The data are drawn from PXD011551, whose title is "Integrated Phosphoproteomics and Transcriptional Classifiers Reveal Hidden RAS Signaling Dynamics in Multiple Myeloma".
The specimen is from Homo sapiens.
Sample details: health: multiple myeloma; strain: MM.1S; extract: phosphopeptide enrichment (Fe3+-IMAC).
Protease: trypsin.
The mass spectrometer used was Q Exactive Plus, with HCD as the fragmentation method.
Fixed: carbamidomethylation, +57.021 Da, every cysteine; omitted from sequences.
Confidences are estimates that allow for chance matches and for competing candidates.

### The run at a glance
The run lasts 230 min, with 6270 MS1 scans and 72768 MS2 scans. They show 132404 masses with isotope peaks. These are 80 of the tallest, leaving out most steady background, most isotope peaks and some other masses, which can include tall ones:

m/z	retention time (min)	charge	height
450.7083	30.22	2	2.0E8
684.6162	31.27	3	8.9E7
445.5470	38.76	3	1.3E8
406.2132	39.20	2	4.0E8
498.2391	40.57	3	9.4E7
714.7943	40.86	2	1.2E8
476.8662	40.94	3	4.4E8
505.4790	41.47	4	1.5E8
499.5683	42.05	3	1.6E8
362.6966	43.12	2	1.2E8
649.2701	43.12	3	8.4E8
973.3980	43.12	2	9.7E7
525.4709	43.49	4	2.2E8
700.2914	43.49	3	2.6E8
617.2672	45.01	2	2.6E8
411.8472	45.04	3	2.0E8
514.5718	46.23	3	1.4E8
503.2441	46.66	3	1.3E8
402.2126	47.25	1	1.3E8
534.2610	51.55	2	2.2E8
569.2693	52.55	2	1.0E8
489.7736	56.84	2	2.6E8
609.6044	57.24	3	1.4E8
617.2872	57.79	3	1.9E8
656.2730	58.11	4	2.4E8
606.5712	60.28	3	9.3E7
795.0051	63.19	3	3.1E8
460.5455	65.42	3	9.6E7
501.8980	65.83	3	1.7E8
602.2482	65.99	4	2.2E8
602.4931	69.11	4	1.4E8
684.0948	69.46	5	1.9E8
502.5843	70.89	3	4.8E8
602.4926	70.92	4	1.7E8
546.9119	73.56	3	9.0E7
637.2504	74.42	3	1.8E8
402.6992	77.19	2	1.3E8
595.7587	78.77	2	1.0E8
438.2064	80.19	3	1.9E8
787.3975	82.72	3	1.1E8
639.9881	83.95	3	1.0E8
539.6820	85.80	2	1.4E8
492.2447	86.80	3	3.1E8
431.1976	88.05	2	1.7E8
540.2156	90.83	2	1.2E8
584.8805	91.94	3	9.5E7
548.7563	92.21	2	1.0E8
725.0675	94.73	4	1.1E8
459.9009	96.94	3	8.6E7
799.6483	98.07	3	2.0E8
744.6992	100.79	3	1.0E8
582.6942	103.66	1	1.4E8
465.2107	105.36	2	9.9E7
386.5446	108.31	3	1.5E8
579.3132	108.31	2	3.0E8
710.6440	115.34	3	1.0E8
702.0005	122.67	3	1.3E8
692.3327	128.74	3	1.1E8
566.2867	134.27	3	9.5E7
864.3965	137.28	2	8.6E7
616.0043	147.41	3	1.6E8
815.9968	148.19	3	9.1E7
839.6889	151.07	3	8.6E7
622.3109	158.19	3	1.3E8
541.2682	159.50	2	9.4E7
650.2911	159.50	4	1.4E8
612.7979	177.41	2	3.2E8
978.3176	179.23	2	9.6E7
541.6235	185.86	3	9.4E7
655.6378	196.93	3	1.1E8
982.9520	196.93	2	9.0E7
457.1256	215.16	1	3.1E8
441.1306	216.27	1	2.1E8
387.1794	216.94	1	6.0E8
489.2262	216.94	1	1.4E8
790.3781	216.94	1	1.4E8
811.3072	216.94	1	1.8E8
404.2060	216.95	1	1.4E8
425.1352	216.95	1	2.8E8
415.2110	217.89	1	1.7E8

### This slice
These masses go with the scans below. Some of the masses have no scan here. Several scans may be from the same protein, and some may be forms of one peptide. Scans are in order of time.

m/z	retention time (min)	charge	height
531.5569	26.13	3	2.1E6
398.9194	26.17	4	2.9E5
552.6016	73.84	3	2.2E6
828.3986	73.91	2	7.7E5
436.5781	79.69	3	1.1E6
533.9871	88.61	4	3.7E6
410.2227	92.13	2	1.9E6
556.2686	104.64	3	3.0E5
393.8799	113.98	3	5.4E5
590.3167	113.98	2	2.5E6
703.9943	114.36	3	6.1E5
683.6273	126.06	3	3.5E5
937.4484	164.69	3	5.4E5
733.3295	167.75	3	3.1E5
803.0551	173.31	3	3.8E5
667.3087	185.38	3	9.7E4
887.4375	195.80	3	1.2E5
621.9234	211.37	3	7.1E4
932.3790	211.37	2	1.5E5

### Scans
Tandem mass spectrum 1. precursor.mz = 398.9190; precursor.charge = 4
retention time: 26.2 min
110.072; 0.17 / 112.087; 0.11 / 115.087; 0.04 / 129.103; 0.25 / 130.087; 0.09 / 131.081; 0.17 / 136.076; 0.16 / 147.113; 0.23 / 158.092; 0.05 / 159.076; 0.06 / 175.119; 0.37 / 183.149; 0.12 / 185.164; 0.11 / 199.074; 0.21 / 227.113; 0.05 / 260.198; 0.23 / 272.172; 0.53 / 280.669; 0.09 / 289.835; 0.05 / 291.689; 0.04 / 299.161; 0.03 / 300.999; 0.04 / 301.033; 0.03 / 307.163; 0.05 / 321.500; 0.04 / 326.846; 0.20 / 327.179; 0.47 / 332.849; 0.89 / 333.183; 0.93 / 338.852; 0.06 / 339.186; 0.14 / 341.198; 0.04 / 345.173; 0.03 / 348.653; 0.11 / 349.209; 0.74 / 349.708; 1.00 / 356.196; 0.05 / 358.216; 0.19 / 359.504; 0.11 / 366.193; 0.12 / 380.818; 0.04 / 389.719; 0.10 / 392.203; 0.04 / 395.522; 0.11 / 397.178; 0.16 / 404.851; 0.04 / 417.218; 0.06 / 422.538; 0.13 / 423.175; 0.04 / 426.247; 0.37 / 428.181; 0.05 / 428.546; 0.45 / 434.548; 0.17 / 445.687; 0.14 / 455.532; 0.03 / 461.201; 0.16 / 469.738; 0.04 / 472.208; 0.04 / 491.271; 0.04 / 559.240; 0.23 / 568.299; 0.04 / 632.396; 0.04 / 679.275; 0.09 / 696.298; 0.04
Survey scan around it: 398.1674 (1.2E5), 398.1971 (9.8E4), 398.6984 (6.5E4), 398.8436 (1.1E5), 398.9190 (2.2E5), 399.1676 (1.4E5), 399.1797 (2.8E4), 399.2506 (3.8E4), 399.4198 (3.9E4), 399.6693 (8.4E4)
Proposed peptide: LVRS[Phospho]PS[Phospho]PHSCHR
ID confidence: probable, 90%
From: Tumor necrosis factor alpha-induced protein 3 (TNFAIP3, P21580)
Assigned peaks:
y1	175.12
y3	472.21
y4	559.24
y5	696.30
y5²⁺	348.65
y6²⁺	397.18
y1-NH3	158.09
y5-NH3	679.28
a2	185.16
immonium H	110.07
immonium R-NH3	112.09

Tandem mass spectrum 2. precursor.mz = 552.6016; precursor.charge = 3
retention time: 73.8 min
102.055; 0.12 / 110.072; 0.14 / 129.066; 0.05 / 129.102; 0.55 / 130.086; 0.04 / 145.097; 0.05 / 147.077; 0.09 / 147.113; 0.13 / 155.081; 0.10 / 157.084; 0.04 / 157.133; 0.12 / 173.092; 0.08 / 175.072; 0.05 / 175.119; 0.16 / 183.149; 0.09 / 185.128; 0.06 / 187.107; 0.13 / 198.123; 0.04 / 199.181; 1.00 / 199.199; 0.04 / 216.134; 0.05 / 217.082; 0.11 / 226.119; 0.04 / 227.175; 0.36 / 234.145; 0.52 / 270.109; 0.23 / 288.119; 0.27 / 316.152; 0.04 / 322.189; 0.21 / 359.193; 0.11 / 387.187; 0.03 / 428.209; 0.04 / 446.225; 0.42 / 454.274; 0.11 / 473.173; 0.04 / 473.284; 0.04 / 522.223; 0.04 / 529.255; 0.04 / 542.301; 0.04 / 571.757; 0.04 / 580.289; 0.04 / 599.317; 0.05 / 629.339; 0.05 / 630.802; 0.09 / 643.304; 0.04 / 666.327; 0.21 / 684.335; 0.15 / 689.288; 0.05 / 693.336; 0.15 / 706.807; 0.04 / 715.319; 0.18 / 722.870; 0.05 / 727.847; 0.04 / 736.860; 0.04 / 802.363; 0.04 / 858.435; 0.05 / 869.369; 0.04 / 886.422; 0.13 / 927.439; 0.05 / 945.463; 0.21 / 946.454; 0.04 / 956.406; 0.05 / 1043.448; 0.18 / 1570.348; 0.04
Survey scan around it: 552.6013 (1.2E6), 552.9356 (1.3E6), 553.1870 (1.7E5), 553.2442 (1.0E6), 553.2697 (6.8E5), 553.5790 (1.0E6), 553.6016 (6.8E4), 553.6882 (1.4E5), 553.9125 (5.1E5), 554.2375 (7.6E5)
Proposed peptide: ILATDVSSKNT[Phospho]PDSK
ID confidence: confident, 98%
From: Centromere protein C (CENPC, Q03188)
Assigned peaks:
y1	147.11
y2	234.15
y4	446.23
y7	869.37
y8	956.41
y9	1043.45
y9²⁺	522.22
y10²⁺	571.76
y13²⁺	715.32
b2	227.18
y1-H2O	129.10
y1-NH3	130.09
y2-H2O	216.13
y4-H2O	428.21
y6-H3PO4	643.30
y8-H3PO4	858.44
y9-H3PO4	945.46
y12-H3PO4²⁺	630.80
y13-H3PO4²⁺	666.33
y14-H3PO4²⁺	722.87
a2	199.18
int. AT-CO	145.10
int. SS-CO	147.08
int. AT-H2O	155.08
int. LA-CO	157.13
int. AT	173.09
int. SS	175.07
int. LA	185.13
int. VS	187.11
int. TD	217.08
int. ATD-H2O	270.11
int. ATD	288.12
int. TDV	316.15
int. ATDV	387.19

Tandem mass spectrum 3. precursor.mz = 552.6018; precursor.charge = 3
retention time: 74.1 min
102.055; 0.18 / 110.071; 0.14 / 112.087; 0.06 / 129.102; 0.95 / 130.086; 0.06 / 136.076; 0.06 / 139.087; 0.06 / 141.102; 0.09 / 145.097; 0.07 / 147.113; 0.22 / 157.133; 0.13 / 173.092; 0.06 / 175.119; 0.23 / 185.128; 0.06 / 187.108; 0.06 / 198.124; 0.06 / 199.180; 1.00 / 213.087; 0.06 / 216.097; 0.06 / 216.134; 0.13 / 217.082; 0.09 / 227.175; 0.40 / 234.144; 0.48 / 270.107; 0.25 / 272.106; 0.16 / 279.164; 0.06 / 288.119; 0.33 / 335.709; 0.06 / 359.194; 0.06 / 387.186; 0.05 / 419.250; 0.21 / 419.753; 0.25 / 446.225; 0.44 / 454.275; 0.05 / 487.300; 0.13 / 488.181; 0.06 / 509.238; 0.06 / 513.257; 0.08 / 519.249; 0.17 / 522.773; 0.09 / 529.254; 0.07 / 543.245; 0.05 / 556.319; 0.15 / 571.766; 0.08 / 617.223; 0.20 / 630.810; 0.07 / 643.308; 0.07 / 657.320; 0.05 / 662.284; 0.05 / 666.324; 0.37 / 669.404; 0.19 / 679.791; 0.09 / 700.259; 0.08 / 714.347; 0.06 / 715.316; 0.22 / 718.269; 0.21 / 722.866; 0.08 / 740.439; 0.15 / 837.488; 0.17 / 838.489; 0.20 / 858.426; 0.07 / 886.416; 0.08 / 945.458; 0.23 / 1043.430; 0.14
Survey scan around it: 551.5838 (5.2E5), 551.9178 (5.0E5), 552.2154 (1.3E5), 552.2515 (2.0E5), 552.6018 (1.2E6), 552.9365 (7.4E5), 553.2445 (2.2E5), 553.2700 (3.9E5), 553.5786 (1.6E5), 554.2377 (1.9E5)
Same precursor as scan 2 and at about the same time. Recurring here: scan 2's b2, y1, y2, y4, y9, y10²⁺ and y13²⁺.
Proposed peptide: ILATDVSSKNT[Phospho]PDSK
ID confidence: probable, 90%
Next best: ILATDVSS[Phospho]KNTPDSK, unlikely, 5%
Same sequence; the site is what is uncertain.
From: Centromere protein C (CENPC, Q03188)
Assigned peaks for the leading candidate:
y1	147.11
y2	234.14
y4	446.23
y9	1043.43
y10²⁺	571.77
y12²⁺	679.79
y13²⁺	715.32
b2	227.18
y1-H2O	129.10
y1-NH3	130.09
y2-H2O	216.13
y5-H3PO4	529.25
y6-H3PO4	643.31
y8-H3PO4	858.43
y9-H3PO4	945.46
y10-H3PO4²⁺	522.77
y12-H3PO4²⁺	630.81
y13-H3PO4²⁺	666.32
y14-H3PO4²⁺	722.87
a2	199.18
int. AT-CO	145.10
int. LA-CO	157.13
int. AT	173.09
int. LA	185.13
int. VS	187.11
int. PD	213.09
int. TD	217.08
int. ATD-H2O	270.11
int. ATD	288.12
int. ATDV	387.19

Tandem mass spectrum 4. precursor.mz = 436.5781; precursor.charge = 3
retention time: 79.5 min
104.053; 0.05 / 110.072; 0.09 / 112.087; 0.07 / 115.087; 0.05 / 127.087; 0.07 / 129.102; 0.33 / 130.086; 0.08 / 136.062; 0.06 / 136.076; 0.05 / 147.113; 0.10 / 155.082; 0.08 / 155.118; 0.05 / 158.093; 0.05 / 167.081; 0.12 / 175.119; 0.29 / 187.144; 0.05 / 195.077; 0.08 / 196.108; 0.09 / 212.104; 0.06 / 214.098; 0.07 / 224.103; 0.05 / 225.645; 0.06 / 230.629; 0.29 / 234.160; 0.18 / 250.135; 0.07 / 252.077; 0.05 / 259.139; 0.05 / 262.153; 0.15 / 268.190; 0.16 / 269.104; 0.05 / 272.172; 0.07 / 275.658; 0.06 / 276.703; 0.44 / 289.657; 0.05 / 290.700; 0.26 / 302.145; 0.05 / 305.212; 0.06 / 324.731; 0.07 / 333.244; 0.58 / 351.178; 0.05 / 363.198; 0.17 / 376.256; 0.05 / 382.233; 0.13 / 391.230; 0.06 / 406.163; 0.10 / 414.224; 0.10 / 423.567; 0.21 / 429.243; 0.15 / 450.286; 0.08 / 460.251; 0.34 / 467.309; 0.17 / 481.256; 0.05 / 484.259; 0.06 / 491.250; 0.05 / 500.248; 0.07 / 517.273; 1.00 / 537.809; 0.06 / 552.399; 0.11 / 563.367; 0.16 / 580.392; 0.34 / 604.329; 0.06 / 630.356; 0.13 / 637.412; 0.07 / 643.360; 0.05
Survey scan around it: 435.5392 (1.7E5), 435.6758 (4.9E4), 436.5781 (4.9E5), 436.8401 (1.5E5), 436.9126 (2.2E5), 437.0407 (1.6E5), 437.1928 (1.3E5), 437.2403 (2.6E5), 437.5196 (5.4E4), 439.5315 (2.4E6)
Proposed peptide: KRLS[Phospho]IIGPTSR
ID confidence: confident, 99%
From: Mitogen-activated protein kinase kinase kinase 2 (MAP3K2, Q9Y2U5)
Assigned peaks:
y1	175.12
y2	262.15
y3	363.20
y4	460.25
y4²⁺	230.63
y5	517.27
y5²⁺	259.14
y6	630.36
y1-NH3	158.09
y5-NH3	500.25
y5-H2O²⁺	250.14
b4-H3PO4	467.31
b4-H3PO4²⁺	234.16
b5-H3PO4	580.39
b5-H3PO4²⁺	290.70
int. GP-CO	127.09
int. GP	155.08
immonium R-NH3	112.09

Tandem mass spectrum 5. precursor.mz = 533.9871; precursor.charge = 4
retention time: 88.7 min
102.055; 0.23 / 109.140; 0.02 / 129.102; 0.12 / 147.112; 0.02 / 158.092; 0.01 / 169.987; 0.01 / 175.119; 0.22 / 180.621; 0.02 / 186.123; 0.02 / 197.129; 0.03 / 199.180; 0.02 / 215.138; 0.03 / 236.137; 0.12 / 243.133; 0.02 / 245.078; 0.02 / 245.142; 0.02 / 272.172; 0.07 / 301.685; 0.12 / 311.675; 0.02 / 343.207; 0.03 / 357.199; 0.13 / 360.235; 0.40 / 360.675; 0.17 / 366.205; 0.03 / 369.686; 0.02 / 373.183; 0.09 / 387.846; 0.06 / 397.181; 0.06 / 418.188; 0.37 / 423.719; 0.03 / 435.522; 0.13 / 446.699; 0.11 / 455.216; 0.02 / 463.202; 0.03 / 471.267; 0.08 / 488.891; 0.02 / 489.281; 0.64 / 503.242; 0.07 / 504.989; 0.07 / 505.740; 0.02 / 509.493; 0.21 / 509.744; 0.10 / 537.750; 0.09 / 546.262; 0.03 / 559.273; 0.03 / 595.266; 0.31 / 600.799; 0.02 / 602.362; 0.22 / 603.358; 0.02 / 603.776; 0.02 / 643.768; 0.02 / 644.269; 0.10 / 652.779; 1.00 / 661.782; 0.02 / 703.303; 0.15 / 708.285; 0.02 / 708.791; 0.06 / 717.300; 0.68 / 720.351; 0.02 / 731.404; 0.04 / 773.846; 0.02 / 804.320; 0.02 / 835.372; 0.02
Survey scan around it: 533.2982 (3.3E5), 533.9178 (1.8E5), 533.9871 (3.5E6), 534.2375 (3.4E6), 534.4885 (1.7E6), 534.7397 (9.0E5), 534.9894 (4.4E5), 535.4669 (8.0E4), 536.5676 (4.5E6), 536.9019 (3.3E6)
Proposed peptide: N[Deamidated]AM[Oxidation]PEDIAEY[Phospho]AVEIEGKR picked at isotope +1
ID confidence: possible, 50%
Next best: other, possible, 50%
From: Titin (TTN, Q8WZ42), if the peptide is right
Assigned peaks:
y1	175.12
y3	360.24
y3²⁺	180.62
y4	489.28
y4²⁺	245.14
y5	602.36
y5²⁺	301.69
y6	731.40
y6²⁺	366.21
y1-NH3	158.09
y3-NH3	343.21
y4-H2O	471.27
y4-H2O²⁺	236.14
y6-H2O²⁺	357.20
y12-H2O²⁺	720.35
int. PEDI	455.22
immonium E	102.06

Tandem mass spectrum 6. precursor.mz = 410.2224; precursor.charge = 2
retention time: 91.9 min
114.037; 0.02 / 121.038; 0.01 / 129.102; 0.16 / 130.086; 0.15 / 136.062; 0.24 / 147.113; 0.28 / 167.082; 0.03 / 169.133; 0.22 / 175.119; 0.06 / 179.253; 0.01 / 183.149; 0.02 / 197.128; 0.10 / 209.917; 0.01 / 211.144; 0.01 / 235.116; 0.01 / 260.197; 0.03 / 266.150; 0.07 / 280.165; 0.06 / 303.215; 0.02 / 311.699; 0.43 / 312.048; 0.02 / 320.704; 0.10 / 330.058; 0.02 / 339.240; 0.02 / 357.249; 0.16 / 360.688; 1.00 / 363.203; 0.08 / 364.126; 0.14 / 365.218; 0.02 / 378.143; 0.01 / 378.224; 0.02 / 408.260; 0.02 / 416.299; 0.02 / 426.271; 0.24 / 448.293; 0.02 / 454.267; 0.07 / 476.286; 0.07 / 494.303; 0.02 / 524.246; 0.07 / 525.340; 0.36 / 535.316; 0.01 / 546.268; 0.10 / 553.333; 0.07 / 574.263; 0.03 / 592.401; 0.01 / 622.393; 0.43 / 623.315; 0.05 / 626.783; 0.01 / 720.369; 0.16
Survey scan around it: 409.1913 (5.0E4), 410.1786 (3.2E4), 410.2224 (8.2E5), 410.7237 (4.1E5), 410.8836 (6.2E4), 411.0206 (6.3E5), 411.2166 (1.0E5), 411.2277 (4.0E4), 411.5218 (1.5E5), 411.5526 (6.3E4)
Proposed peptide: VPVTM[Oxidation]TR
ID confidence: possible, 45%
Next best: other, possible, 55%
From: Titin (TTN, Q8WZ42), if the peptide is right
Assigned peaks:
y1	175.12
y4	524.25
y5	623.32
y6	720.37
y6²⁺	360.69
b2	197.13
a2	169.13
precursor-CH4SO²⁺	378.22

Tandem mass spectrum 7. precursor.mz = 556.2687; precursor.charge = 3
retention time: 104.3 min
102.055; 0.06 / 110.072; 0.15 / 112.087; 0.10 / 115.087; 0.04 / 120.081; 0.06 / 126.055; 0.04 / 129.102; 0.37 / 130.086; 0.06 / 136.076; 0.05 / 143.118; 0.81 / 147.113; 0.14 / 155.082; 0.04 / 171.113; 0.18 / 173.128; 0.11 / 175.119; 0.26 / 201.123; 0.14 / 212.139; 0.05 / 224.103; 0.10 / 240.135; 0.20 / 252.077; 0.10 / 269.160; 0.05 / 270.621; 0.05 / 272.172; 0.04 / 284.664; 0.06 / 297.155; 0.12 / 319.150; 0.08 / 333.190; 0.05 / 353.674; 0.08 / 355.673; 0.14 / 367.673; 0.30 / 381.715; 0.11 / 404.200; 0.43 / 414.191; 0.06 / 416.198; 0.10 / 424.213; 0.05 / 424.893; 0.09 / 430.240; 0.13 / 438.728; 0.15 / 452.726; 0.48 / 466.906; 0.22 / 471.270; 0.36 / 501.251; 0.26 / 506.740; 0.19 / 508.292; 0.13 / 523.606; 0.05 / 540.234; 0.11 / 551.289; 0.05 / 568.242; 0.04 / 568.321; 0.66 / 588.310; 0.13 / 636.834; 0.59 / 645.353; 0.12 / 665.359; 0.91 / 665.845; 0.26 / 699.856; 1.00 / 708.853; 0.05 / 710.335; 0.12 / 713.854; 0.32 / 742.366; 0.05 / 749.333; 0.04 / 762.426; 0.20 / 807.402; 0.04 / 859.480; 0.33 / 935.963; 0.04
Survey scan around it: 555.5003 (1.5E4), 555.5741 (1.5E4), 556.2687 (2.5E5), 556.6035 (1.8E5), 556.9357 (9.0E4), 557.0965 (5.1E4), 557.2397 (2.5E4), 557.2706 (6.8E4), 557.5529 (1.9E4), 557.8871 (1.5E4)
Proposed peptide: GLS[Phospho]GPCRPPPPPQAR
ID confidence: confident, 99%
From: Serine/threonine-protein kinase 17A (STK17A, Q9UEE5)
Assigned peaks:
y1	175.12
y4	471.27
y5	568.32
y5²⁺	284.66
y6²⁺	333.19
y7	762.43
y7²⁺	381.72
y8	859.48
y8²⁺	430.24
y9²⁺	508.29
y10²⁺	588.31
y11²⁺	636.83
b2	171.11
y5-NH3	551.29
y13-H3PO4²⁺	699.86
b3-H3PO4	240.14
b4-H3PO4	297.16
b7-H3PO4	710.34
b7-H3PO4²⁺	355.67
b8-H3PO4	807.40
b8-H3PO4²⁺	404.20
b9-H3PO4²⁺	452.73
b10-H3PO4²⁺	501.25
a2	143.12
precursor-H3PO4³⁺	523.61
int. GP	155.08
int. PCR	414.19
immonium R-NH3	112.09

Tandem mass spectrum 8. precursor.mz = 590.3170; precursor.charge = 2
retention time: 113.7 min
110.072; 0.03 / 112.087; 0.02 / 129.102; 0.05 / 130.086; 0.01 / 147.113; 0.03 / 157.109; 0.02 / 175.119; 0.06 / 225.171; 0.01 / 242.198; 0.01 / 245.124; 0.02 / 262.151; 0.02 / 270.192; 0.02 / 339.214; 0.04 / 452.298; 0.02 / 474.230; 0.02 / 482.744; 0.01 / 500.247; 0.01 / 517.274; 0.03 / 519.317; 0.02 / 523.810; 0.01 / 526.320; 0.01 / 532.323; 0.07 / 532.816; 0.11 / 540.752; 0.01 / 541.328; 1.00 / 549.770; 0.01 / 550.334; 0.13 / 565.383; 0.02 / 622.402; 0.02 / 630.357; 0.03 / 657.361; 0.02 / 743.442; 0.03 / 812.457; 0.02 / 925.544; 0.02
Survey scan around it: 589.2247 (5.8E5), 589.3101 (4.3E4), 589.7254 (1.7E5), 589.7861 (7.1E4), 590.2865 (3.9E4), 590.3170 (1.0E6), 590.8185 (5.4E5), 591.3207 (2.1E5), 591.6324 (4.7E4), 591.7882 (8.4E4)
Against scan 4, this peptide measures about 128.09 Da lighter. Shared peaks include scan 4's y1, y2, y5 and y6.
Proposed peptide: RLS[Phospho]IIGPTSR
ID confidence: confident, 99%
From: Mitogen-activated protein kinase kinase kinase 2 (MAP3K2, Q9Y2U5)
Assigned peaks:
y1	175.12
y2	262.15
y5	517.27
y6	630.36
y7	743.44
b2	270.19
y1-H2O	157.11
y2-NH3	245.12
y5-NH3	500.25
y8-H3PO4	812.46
y9-H3PO4	925.54
b3-H3PO4	339.21
b4-H3PO4	452.30
b5-H3PO4	565.38
b6-H3PO4	622.40
a2	242.20
precursor-H3PO4²⁺	541.33
immonium R-NH3	112.09

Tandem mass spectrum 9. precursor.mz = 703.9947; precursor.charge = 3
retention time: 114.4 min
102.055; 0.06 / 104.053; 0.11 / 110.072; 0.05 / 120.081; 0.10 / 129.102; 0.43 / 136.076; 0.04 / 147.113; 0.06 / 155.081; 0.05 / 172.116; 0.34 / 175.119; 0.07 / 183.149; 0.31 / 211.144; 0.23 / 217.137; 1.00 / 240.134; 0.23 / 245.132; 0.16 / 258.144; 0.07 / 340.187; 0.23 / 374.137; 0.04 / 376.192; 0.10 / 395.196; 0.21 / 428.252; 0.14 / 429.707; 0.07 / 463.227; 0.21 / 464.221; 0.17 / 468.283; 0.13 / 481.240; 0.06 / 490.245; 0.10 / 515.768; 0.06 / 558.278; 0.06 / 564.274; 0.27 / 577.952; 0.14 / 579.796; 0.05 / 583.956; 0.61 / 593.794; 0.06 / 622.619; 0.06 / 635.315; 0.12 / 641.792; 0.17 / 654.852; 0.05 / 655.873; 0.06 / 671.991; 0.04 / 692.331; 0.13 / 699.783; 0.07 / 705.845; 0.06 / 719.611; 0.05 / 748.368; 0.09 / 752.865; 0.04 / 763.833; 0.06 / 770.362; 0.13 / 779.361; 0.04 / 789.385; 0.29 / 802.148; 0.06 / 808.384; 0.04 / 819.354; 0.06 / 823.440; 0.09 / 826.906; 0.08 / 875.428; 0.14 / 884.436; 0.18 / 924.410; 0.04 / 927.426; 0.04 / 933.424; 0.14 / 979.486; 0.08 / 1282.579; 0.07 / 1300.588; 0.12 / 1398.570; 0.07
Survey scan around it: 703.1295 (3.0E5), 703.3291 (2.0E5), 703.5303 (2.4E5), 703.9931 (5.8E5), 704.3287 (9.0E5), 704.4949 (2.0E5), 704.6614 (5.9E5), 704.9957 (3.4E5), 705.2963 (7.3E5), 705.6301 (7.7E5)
Proposed peptide: MIPLEKPGSGGSS[Phospho]PGATSGSGR
ID confidence: probable, 90%
Next best: MIPLEKPGSGGS[Phospho]SPGATSGSGR, unlikely, 5%
Same sequence; the site is what is uncertain.
From: Serine/threonine-protein kinase 17A (STK17A, Q9UEE5)
Assigned peaks for the leading candidate:
y1	175.12
y4	376.19
y5	463.23
y6	564.27
y7	635.32
y8	692.33
y9	789.39
y9²⁺	395.20
y16	1398.57
y16²⁺	699.78
y17²⁺	763.83
y20²⁺	933.42
y20³⁺	622.62
b2	245.13
y10-H3PO4²⁺	429.71
y16-H3PO4	1300.59
y18-H3PO4²⁺	779.36
y18-H2O²⁺	819.35
y20-H3PO4²⁺	884.44
y20-H2O²⁺	924.41
a2	217.14
int. PG	155.08
int. IP-CO	183.15
int. IP	211.14
int. EK-H2O	240.13
int. EK	258.14
int. PLE	340.19
int. PLEK	468.28
immonium E	102.06
immonium M	104.05

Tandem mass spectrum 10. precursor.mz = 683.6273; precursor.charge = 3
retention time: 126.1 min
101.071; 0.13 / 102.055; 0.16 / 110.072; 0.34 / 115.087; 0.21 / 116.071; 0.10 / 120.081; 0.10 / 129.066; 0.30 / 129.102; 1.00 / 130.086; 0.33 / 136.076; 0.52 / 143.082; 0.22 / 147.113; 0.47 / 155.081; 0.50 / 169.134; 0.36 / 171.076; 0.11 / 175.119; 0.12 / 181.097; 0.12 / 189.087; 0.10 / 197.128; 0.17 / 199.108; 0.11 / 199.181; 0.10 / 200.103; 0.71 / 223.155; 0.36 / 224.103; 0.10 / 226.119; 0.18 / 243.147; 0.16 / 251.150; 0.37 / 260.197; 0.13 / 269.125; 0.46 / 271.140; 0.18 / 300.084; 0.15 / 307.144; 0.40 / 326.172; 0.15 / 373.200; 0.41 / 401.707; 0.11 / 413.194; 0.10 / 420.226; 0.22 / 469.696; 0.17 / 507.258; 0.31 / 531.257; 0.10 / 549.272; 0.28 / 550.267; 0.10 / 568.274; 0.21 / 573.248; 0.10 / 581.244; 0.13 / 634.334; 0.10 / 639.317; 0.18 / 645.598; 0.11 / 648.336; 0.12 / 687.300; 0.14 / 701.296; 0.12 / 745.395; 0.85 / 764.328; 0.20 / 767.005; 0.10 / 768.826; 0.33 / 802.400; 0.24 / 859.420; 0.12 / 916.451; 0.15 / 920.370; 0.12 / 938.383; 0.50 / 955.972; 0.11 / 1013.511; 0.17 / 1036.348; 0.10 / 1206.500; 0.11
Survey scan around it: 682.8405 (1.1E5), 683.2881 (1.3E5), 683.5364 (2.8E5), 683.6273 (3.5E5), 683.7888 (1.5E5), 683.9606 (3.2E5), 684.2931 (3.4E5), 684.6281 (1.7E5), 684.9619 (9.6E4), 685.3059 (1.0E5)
Proposed peptide: HITSEADS[Phospho]DPGNPVELCK
ID confidence: confident, 98%
From: Shugoshin 2 (SGO2, Q562F6)
Assigned peaks:
y1	147.11
y2	307.14
y3	420.23
y4	549.27
y5	648.34
y6	745.40
y6²⁺	373.20
y7	859.42
y8	916.45
y9	1013.51
y9²⁺	507.26
b2	251.15
b5	568.27
b6	639.32
b9	1036.35
y1-H2O	129.10
y1-NH3	130.09
y4-H2O	531.26
b5-H2O	550.27
b9-H3PO4	938.38
b9-H3PO4²⁺	469.70
b12-H3PO4	1206.50
a2	223.16
int. PG	155.08
int. PV-CO	169.13
int. TS-H2O	171.08
int. TS	189.09
int. PV	197.13
int. PGN	269.13
int. PVE	326.17
immonium E	102.06
immonium H	110.07

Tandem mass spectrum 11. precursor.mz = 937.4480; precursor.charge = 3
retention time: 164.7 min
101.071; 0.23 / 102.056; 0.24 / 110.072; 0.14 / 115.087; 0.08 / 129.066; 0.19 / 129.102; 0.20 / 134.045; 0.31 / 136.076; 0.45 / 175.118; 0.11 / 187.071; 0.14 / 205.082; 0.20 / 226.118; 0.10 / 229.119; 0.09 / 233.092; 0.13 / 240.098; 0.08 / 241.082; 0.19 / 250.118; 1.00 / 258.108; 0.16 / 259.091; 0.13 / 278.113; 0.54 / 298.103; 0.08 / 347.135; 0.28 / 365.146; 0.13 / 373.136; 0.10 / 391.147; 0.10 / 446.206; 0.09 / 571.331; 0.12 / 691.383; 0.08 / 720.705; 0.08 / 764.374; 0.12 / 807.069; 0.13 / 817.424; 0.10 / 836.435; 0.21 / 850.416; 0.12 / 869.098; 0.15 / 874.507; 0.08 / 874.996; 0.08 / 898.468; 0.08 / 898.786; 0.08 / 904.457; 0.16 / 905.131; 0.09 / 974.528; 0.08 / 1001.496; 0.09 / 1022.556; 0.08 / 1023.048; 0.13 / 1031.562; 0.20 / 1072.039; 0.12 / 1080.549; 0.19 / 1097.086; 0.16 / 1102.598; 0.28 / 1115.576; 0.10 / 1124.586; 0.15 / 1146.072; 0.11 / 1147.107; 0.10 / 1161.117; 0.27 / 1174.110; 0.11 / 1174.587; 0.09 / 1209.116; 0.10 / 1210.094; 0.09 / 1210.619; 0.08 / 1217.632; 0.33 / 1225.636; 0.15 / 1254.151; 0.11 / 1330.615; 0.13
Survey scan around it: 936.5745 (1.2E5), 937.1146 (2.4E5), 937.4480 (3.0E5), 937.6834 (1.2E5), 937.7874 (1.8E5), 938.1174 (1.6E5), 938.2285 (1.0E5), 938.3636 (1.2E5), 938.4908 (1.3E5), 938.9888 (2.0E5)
Proposed peptide: NYSVGSRPLKPLS[Phospho]PLRAQDMQEGAD picked at isotope +1
ID confidence: confident, 99%
From: 6-phosphofructo-2-kinase/fructose-2,6-bisphosphatase 2 (PFKFB2, O60825)
Assigned peaks:
y1	134.05
y2	205.08
y4	391.15
y12	1330.62
b2	278.11
b3	365.15
b7	764.37
b10	1102.60
b18²⁺	1023.05
b19²⁺	1080.55
b20²⁺	1146.07
b21²⁺	1210.09
y2-H2O	187.07
y4-H2O	373.14
y21-H3PO4²⁺	1124.59
y22-H3PO4²⁺	1174.11
y23-H3PO4²⁺	1217.63
b3-H2O	347.14
b4-H2O	446.21
b13-H3PO4²⁺	691.38
b15-H2O²⁺	836.44
b16-H3PO4²⁺	874.51
b19-H3PO4²⁺	1031.56
b19-NH3²⁺	1072.04
b20-H3PO4²⁺	1097.09
b21-H3PO4²⁺	1161.12
b22-H3PO4²⁺	1225.64
b23-H3PO4²⁺	1254.15
a2	250.12
precursor-H3PO4³⁺	904.46
int. GA	129.07
int. QE-H2O	240.10
int. QE	258.11
immonium Q	101.07
immonium E	102.06
immonium Y	136.08

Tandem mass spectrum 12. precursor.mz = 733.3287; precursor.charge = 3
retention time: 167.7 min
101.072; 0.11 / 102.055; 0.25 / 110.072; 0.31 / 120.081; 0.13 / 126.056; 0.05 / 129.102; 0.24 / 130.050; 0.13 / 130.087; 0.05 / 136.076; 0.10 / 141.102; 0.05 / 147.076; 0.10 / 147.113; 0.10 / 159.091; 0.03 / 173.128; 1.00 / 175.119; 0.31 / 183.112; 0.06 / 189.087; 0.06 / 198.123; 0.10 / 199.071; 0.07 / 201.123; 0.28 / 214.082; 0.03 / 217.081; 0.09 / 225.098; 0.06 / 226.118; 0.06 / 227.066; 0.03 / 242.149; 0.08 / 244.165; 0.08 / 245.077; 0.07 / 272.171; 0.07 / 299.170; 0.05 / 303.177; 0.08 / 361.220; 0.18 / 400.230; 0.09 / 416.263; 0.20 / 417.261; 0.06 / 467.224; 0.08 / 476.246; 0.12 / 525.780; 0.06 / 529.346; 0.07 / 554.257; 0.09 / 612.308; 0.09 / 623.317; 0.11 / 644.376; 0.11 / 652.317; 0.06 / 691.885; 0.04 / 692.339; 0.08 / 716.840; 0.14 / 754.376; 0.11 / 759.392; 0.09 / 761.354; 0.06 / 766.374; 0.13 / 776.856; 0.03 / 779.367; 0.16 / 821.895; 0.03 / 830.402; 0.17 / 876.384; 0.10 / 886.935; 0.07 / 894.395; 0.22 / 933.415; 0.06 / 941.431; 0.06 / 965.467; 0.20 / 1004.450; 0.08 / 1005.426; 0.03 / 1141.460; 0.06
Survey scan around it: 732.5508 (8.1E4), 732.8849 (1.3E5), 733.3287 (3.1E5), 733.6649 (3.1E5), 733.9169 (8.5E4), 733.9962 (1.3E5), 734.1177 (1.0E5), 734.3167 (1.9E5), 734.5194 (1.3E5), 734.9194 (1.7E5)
Proposed peptide: SLSEIHSPNIQDSS[Phospho]FDSVR
ID confidence: likely, 80%
Next best: SLSEIHSPNIQDS[Phospho]SFDSVR, unlikely, 15%
Same sequence; the site is what is uncertain.
From: Shugoshin 2 (SGO2, Q562F6)
Assigned peaks for the leading candidate:
y1	175.12
y3	361.22
y4	476.25
y5	623.32
b2	201.12
b7	754.38
b9	965.47
y6-H3PO4	692.34
y7-H3PO4	779.37
y8-H3PO4	894.40
b2-H2O	183.11
b12-H2O²⁺	652.32
a2	173.13
int. SE-CO	189.09
int. SE-H2O	199.07
int. SE	217.08
int. HS	225.10
int. IQ	242.15
int. SEIH	467.22
immonium Q	101.07
immonium E	102.06
immonium H	110.07
immonium F	120.08

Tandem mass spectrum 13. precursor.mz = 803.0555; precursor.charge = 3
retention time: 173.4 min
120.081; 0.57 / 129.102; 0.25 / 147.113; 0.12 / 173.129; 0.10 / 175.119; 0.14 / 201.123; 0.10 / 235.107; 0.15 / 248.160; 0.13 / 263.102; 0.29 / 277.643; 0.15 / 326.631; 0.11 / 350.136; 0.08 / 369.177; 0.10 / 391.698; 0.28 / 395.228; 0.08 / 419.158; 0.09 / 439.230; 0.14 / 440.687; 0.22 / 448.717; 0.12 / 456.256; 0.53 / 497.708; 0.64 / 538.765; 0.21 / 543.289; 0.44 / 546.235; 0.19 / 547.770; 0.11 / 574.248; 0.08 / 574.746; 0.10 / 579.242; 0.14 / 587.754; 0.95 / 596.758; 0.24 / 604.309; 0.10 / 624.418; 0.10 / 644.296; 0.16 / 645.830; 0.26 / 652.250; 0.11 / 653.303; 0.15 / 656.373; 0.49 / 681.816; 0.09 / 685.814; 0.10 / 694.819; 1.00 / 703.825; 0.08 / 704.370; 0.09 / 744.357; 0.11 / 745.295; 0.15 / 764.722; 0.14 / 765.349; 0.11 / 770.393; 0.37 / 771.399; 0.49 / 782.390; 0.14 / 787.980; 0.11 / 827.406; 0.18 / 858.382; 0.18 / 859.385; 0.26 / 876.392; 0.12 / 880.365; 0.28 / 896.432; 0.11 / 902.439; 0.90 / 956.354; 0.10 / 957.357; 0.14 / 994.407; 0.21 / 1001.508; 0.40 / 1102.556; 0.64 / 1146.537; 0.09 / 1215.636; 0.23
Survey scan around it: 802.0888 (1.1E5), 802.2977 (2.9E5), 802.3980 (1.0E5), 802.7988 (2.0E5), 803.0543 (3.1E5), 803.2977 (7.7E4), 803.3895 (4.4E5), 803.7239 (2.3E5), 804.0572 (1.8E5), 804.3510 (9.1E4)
Proposed peptide: RRGS[Phospho]DIDNPTLTVMDISPPSR
ID confidence: confident, 99%
From: Mitogen-activated protein kinase kinase kinase 2 (MAP3K2, Q9Y2U5)
Assigned peaks:
y1	175.12
y4	456.26
y5	543.29
y6	656.37
y7	771.40
y8	902.44
y9	1001.51
y10	1102.56
y11	1215.64
b5	652.25
b5²⁺	326.63
b7	880.37
b7²⁺	440.69
b8	994.41
b8²⁺	497.71
b9²⁺	546.24
b10²⁺	596.76
b11²⁺	653.30
b12²⁺	703.83
b15²⁺	876.39
y4-NH3	439.23
b5-H3PO4²⁺	277.64
b7-H3PO4	782.39
b7-H3PO4²⁺	391.70
b8-H3PO4	896.43
b8-H3PO4²⁺	448.72
b10-H3PO4²⁺	547.77
b10-H2O²⁺	587.75
b11-H3PO4²⁺	604.31
b11-H2O²⁺	644.30
b12-H2O²⁺	694.82
b13-H3PO4²⁺	704.37
b13-H2O²⁺	744.36
b15-H3PO4²⁺	827.41
precursor-H3PO4³⁺	770.39
int. TV-CO	173.13
int. TV	201.12
int. SPPS	369.18
int. ISPP	395.23

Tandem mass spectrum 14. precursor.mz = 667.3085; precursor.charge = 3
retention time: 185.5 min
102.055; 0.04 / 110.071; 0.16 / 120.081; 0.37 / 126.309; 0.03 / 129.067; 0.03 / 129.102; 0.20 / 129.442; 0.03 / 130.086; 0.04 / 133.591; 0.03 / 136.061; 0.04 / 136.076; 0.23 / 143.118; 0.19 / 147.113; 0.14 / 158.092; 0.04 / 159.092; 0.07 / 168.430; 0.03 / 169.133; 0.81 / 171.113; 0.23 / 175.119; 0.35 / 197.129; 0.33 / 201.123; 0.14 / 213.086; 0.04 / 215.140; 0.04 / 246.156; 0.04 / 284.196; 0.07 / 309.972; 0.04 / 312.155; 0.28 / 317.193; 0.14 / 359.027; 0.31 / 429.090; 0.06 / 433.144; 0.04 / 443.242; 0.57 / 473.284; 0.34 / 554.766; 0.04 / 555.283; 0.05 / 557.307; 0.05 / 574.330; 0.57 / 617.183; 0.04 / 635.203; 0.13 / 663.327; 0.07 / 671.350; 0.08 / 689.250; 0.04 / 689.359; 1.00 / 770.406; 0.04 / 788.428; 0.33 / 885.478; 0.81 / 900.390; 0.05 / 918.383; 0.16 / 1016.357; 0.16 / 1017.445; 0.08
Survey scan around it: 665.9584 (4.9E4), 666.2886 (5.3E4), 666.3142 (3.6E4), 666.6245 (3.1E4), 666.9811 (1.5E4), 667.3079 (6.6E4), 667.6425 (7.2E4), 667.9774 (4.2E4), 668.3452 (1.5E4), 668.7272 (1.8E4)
Proposed peptide: GLLSDS[Phospho]M[Oxidation]TDVPVDTGVAAR
ID confidence: possible, 50%
Next best: GLLS[Phospho]DSM[Oxidation]TDVPVDTGVAAR, unlikely, 35%; GLLSDSM[Oxidation]T[Phospho]DVPVDTGVAAR, unlikely, 10%
Same sequence; the site is what is uncertain.
From: Tumor protein D54 (TPD52L2, O43399)
Assigned peaks for the leading candidate:
y1	175.12
y2	246.16
y3	317.19
y5	473.28
y6	574.33
y7	689.36
y8	788.43
y9	885.48
y9²⁺	443.24
b2	171.11
b3	284.20
b9	1016.36
y1-NH3	158.09
y6-NH3	557.31
y7-H2O	671.35
b6-H3PO4	555.28
b9-H3PO4	918.38
b10-H3PO4	1017.45
a2	143.12
int. VP-CO	169.13
int. VP	197.13
int. LS	201.12
int. DVP	312.16

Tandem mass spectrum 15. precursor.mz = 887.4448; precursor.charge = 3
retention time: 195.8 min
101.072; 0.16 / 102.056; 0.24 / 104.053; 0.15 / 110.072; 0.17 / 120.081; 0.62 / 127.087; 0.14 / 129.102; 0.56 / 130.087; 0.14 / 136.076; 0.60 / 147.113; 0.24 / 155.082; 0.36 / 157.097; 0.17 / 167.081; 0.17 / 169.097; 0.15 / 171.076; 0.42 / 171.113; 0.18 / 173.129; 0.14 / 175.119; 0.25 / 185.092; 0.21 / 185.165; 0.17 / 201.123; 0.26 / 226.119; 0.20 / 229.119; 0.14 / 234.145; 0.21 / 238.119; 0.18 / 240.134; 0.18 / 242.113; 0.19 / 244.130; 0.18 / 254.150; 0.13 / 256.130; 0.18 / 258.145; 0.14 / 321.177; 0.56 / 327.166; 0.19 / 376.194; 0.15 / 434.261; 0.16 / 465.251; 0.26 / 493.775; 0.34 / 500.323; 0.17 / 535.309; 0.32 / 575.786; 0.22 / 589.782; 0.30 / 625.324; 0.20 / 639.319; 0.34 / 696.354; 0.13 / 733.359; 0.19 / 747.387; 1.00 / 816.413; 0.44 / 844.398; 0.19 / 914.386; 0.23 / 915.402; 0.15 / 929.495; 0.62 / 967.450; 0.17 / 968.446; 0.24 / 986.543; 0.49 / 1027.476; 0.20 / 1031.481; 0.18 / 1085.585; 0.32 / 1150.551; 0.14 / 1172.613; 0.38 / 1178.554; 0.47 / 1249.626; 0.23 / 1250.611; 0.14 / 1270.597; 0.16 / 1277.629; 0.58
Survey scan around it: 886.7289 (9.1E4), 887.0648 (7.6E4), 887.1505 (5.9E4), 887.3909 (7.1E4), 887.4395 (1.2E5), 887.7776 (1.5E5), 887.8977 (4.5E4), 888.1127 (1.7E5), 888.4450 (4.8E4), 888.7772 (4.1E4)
Proposed peptide: IDYQGRPSGGFVISGVLS[Phospho]PDTISSK
ID confidence: probable, 90%
From: Centromere protein C (CENPC, Q03188)
Assigned peaks:
y1	147.11
y2	234.15
y3	321.18
y4	434.26
y5	535.31
y7	747.39
y8	914.39
y9	1027.48
y12	1270.60
b2	229.12
b6	733.36
b10	1031.48
b11	1178.55
b11²⁺	589.78
b12	1277.63
b12²⁺	639.32
y1-H2O	129.10
y1-NH3	130.09
y8-H3PO4	816.41
y9-H3PO4	929.50
y9-H3PO4²⁺	465.25
y11-H3PO4	1085.59
y12-H3PO4	1172.61
a2	201.12
a12	1249.63
int. GV	157.10
int. PS-H2O	167.08
int. PS	185.09
int. SGV-H2O	226.12
int. ISG-H2O	240.13
int. PSG	242.11
int. SGV	244.13
int. ISG	258.15
immonium Q	101.07
immonium F	120.08
immonium Y	136.08

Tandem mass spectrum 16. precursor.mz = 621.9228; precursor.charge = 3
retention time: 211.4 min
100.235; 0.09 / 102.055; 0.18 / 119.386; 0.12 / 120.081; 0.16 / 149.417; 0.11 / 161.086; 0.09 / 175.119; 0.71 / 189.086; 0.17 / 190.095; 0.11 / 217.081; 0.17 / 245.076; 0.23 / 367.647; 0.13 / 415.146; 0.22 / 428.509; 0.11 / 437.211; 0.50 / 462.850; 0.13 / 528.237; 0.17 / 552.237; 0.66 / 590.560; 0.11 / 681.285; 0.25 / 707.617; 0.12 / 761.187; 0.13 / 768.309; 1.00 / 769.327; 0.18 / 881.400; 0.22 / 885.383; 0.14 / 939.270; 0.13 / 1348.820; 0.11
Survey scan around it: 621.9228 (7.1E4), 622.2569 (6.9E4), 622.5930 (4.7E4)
Proposed peptide: SES[Phospho]ELIDELSEDFDR
ID confidence: probable, 90%
Next best: S[Phospho]ESELIDELSEDFDR, unlikely, 5%
Same sequence; the site is what is uncertain.
From: Calpastatin (CAST, P20810)
Assigned peaks for the leading candidate:
y1	175.12
y3	437.21
y4	552.24
y5	681.29
y6	768.31
y7	881.40
b2	217.08
b4-H3PO4	415.15
b5-H3PO4	528.24
b8-H3PO4	885.38
a2	189.09
int. DE	245.08
immonium E	102.06
immonium F	120.08

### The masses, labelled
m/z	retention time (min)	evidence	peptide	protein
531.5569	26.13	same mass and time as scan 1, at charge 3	LVRS[Phospho]PS[Phospho]PHSCHR	TNFAIP3
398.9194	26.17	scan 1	LVRS[Phospho]PS[Phospho]PHSCHR	TNFAIP3
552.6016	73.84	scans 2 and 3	ILATDVSSKNT[Phospho]PDSK	CENPC
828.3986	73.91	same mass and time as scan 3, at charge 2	ILATDVSSKNT[Phospho]PDSK (site uncertain)	CENPC
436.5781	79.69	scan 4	KRLS[Phospho]IIGPTSR	MAP3K2
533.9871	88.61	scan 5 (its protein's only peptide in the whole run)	N[Deamidated]AM[Oxidation]PEDIAEY[Phospho]AVEIEGKR picked at isotope +1 (only a guess)	TTN, if the peptide is right (rests on one peptide)
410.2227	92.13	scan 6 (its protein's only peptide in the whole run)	VPVTM[Oxidation]TR (only a guess)	TTN, if the peptide is right (rests on one peptide)
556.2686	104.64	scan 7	GLS[Phospho]GPCRPPPPPQAR	STK17A
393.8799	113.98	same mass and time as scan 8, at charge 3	RLS[Phospho]IIGPTSR	MAP3K2
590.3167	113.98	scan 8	RLS[Phospho]IIGPTSR	MAP3K2
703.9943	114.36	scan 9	MIPLEKPGSGGSS[Phospho]PGATSGSGR (site uncertain)	STK17A
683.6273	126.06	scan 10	HITSEADS[Phospho]DPGNPVELCK	SGO2
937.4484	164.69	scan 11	NYSVGSRPLKPLS[Phospho]PLRAQDMQEGAD picked at isotope +1	PFKFB2
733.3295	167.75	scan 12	SLSEIHSPNIQDSS[Phospho]FDSVR (site uncertain)	SGO2
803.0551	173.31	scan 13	RRGS[Phospho]DIDNPTLTVMDISPPSR	MAP3K2
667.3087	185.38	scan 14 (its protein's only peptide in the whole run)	GLLSDS[Phospho]M[Oxidation]TDVPVDTGVAAR (site uncertain)	TPD52L2 (rests on one peptide)
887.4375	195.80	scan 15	IDYQGRPSGGFVISGVLS[Phospho]PDTISSK	CENPC
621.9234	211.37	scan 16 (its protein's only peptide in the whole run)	SES[Phospho]ELIDELSEDFDR (site uncertain)	CAST (rests on one peptide)
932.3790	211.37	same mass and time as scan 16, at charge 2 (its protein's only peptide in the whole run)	SES[Phospho]ELIDELSEDFDR (site uncertain)	CAST (rests on one peptide)

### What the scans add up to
- Scans 2, 3 and 15: 2 peptides of Centromere protein C (CENPC, Q03188). These scans cover residues 120-134 and 756-780 of its 943 residues.
- Scans 4, 8 and 13: 3 peptides of Mitogen-activated protein kinase kinase kinase 2 (MAP3K2, Q9Y2U5). These scans cover residues 150-160 and 328-348 of its 619 residues.
- Scans 7 and 9: 2 peptides of Serine/threonine-protein kinase 17A (STK17A, Q9UEE5). These scans cover residues 1-22 and 26-40 of its 414 residues.
- Scans 10 and 12: 2 peptides of Shugoshin 2 (SGO2, Q562F6). These scans cover residues 1025-1042 and 1138-1156 of its 1265 residues.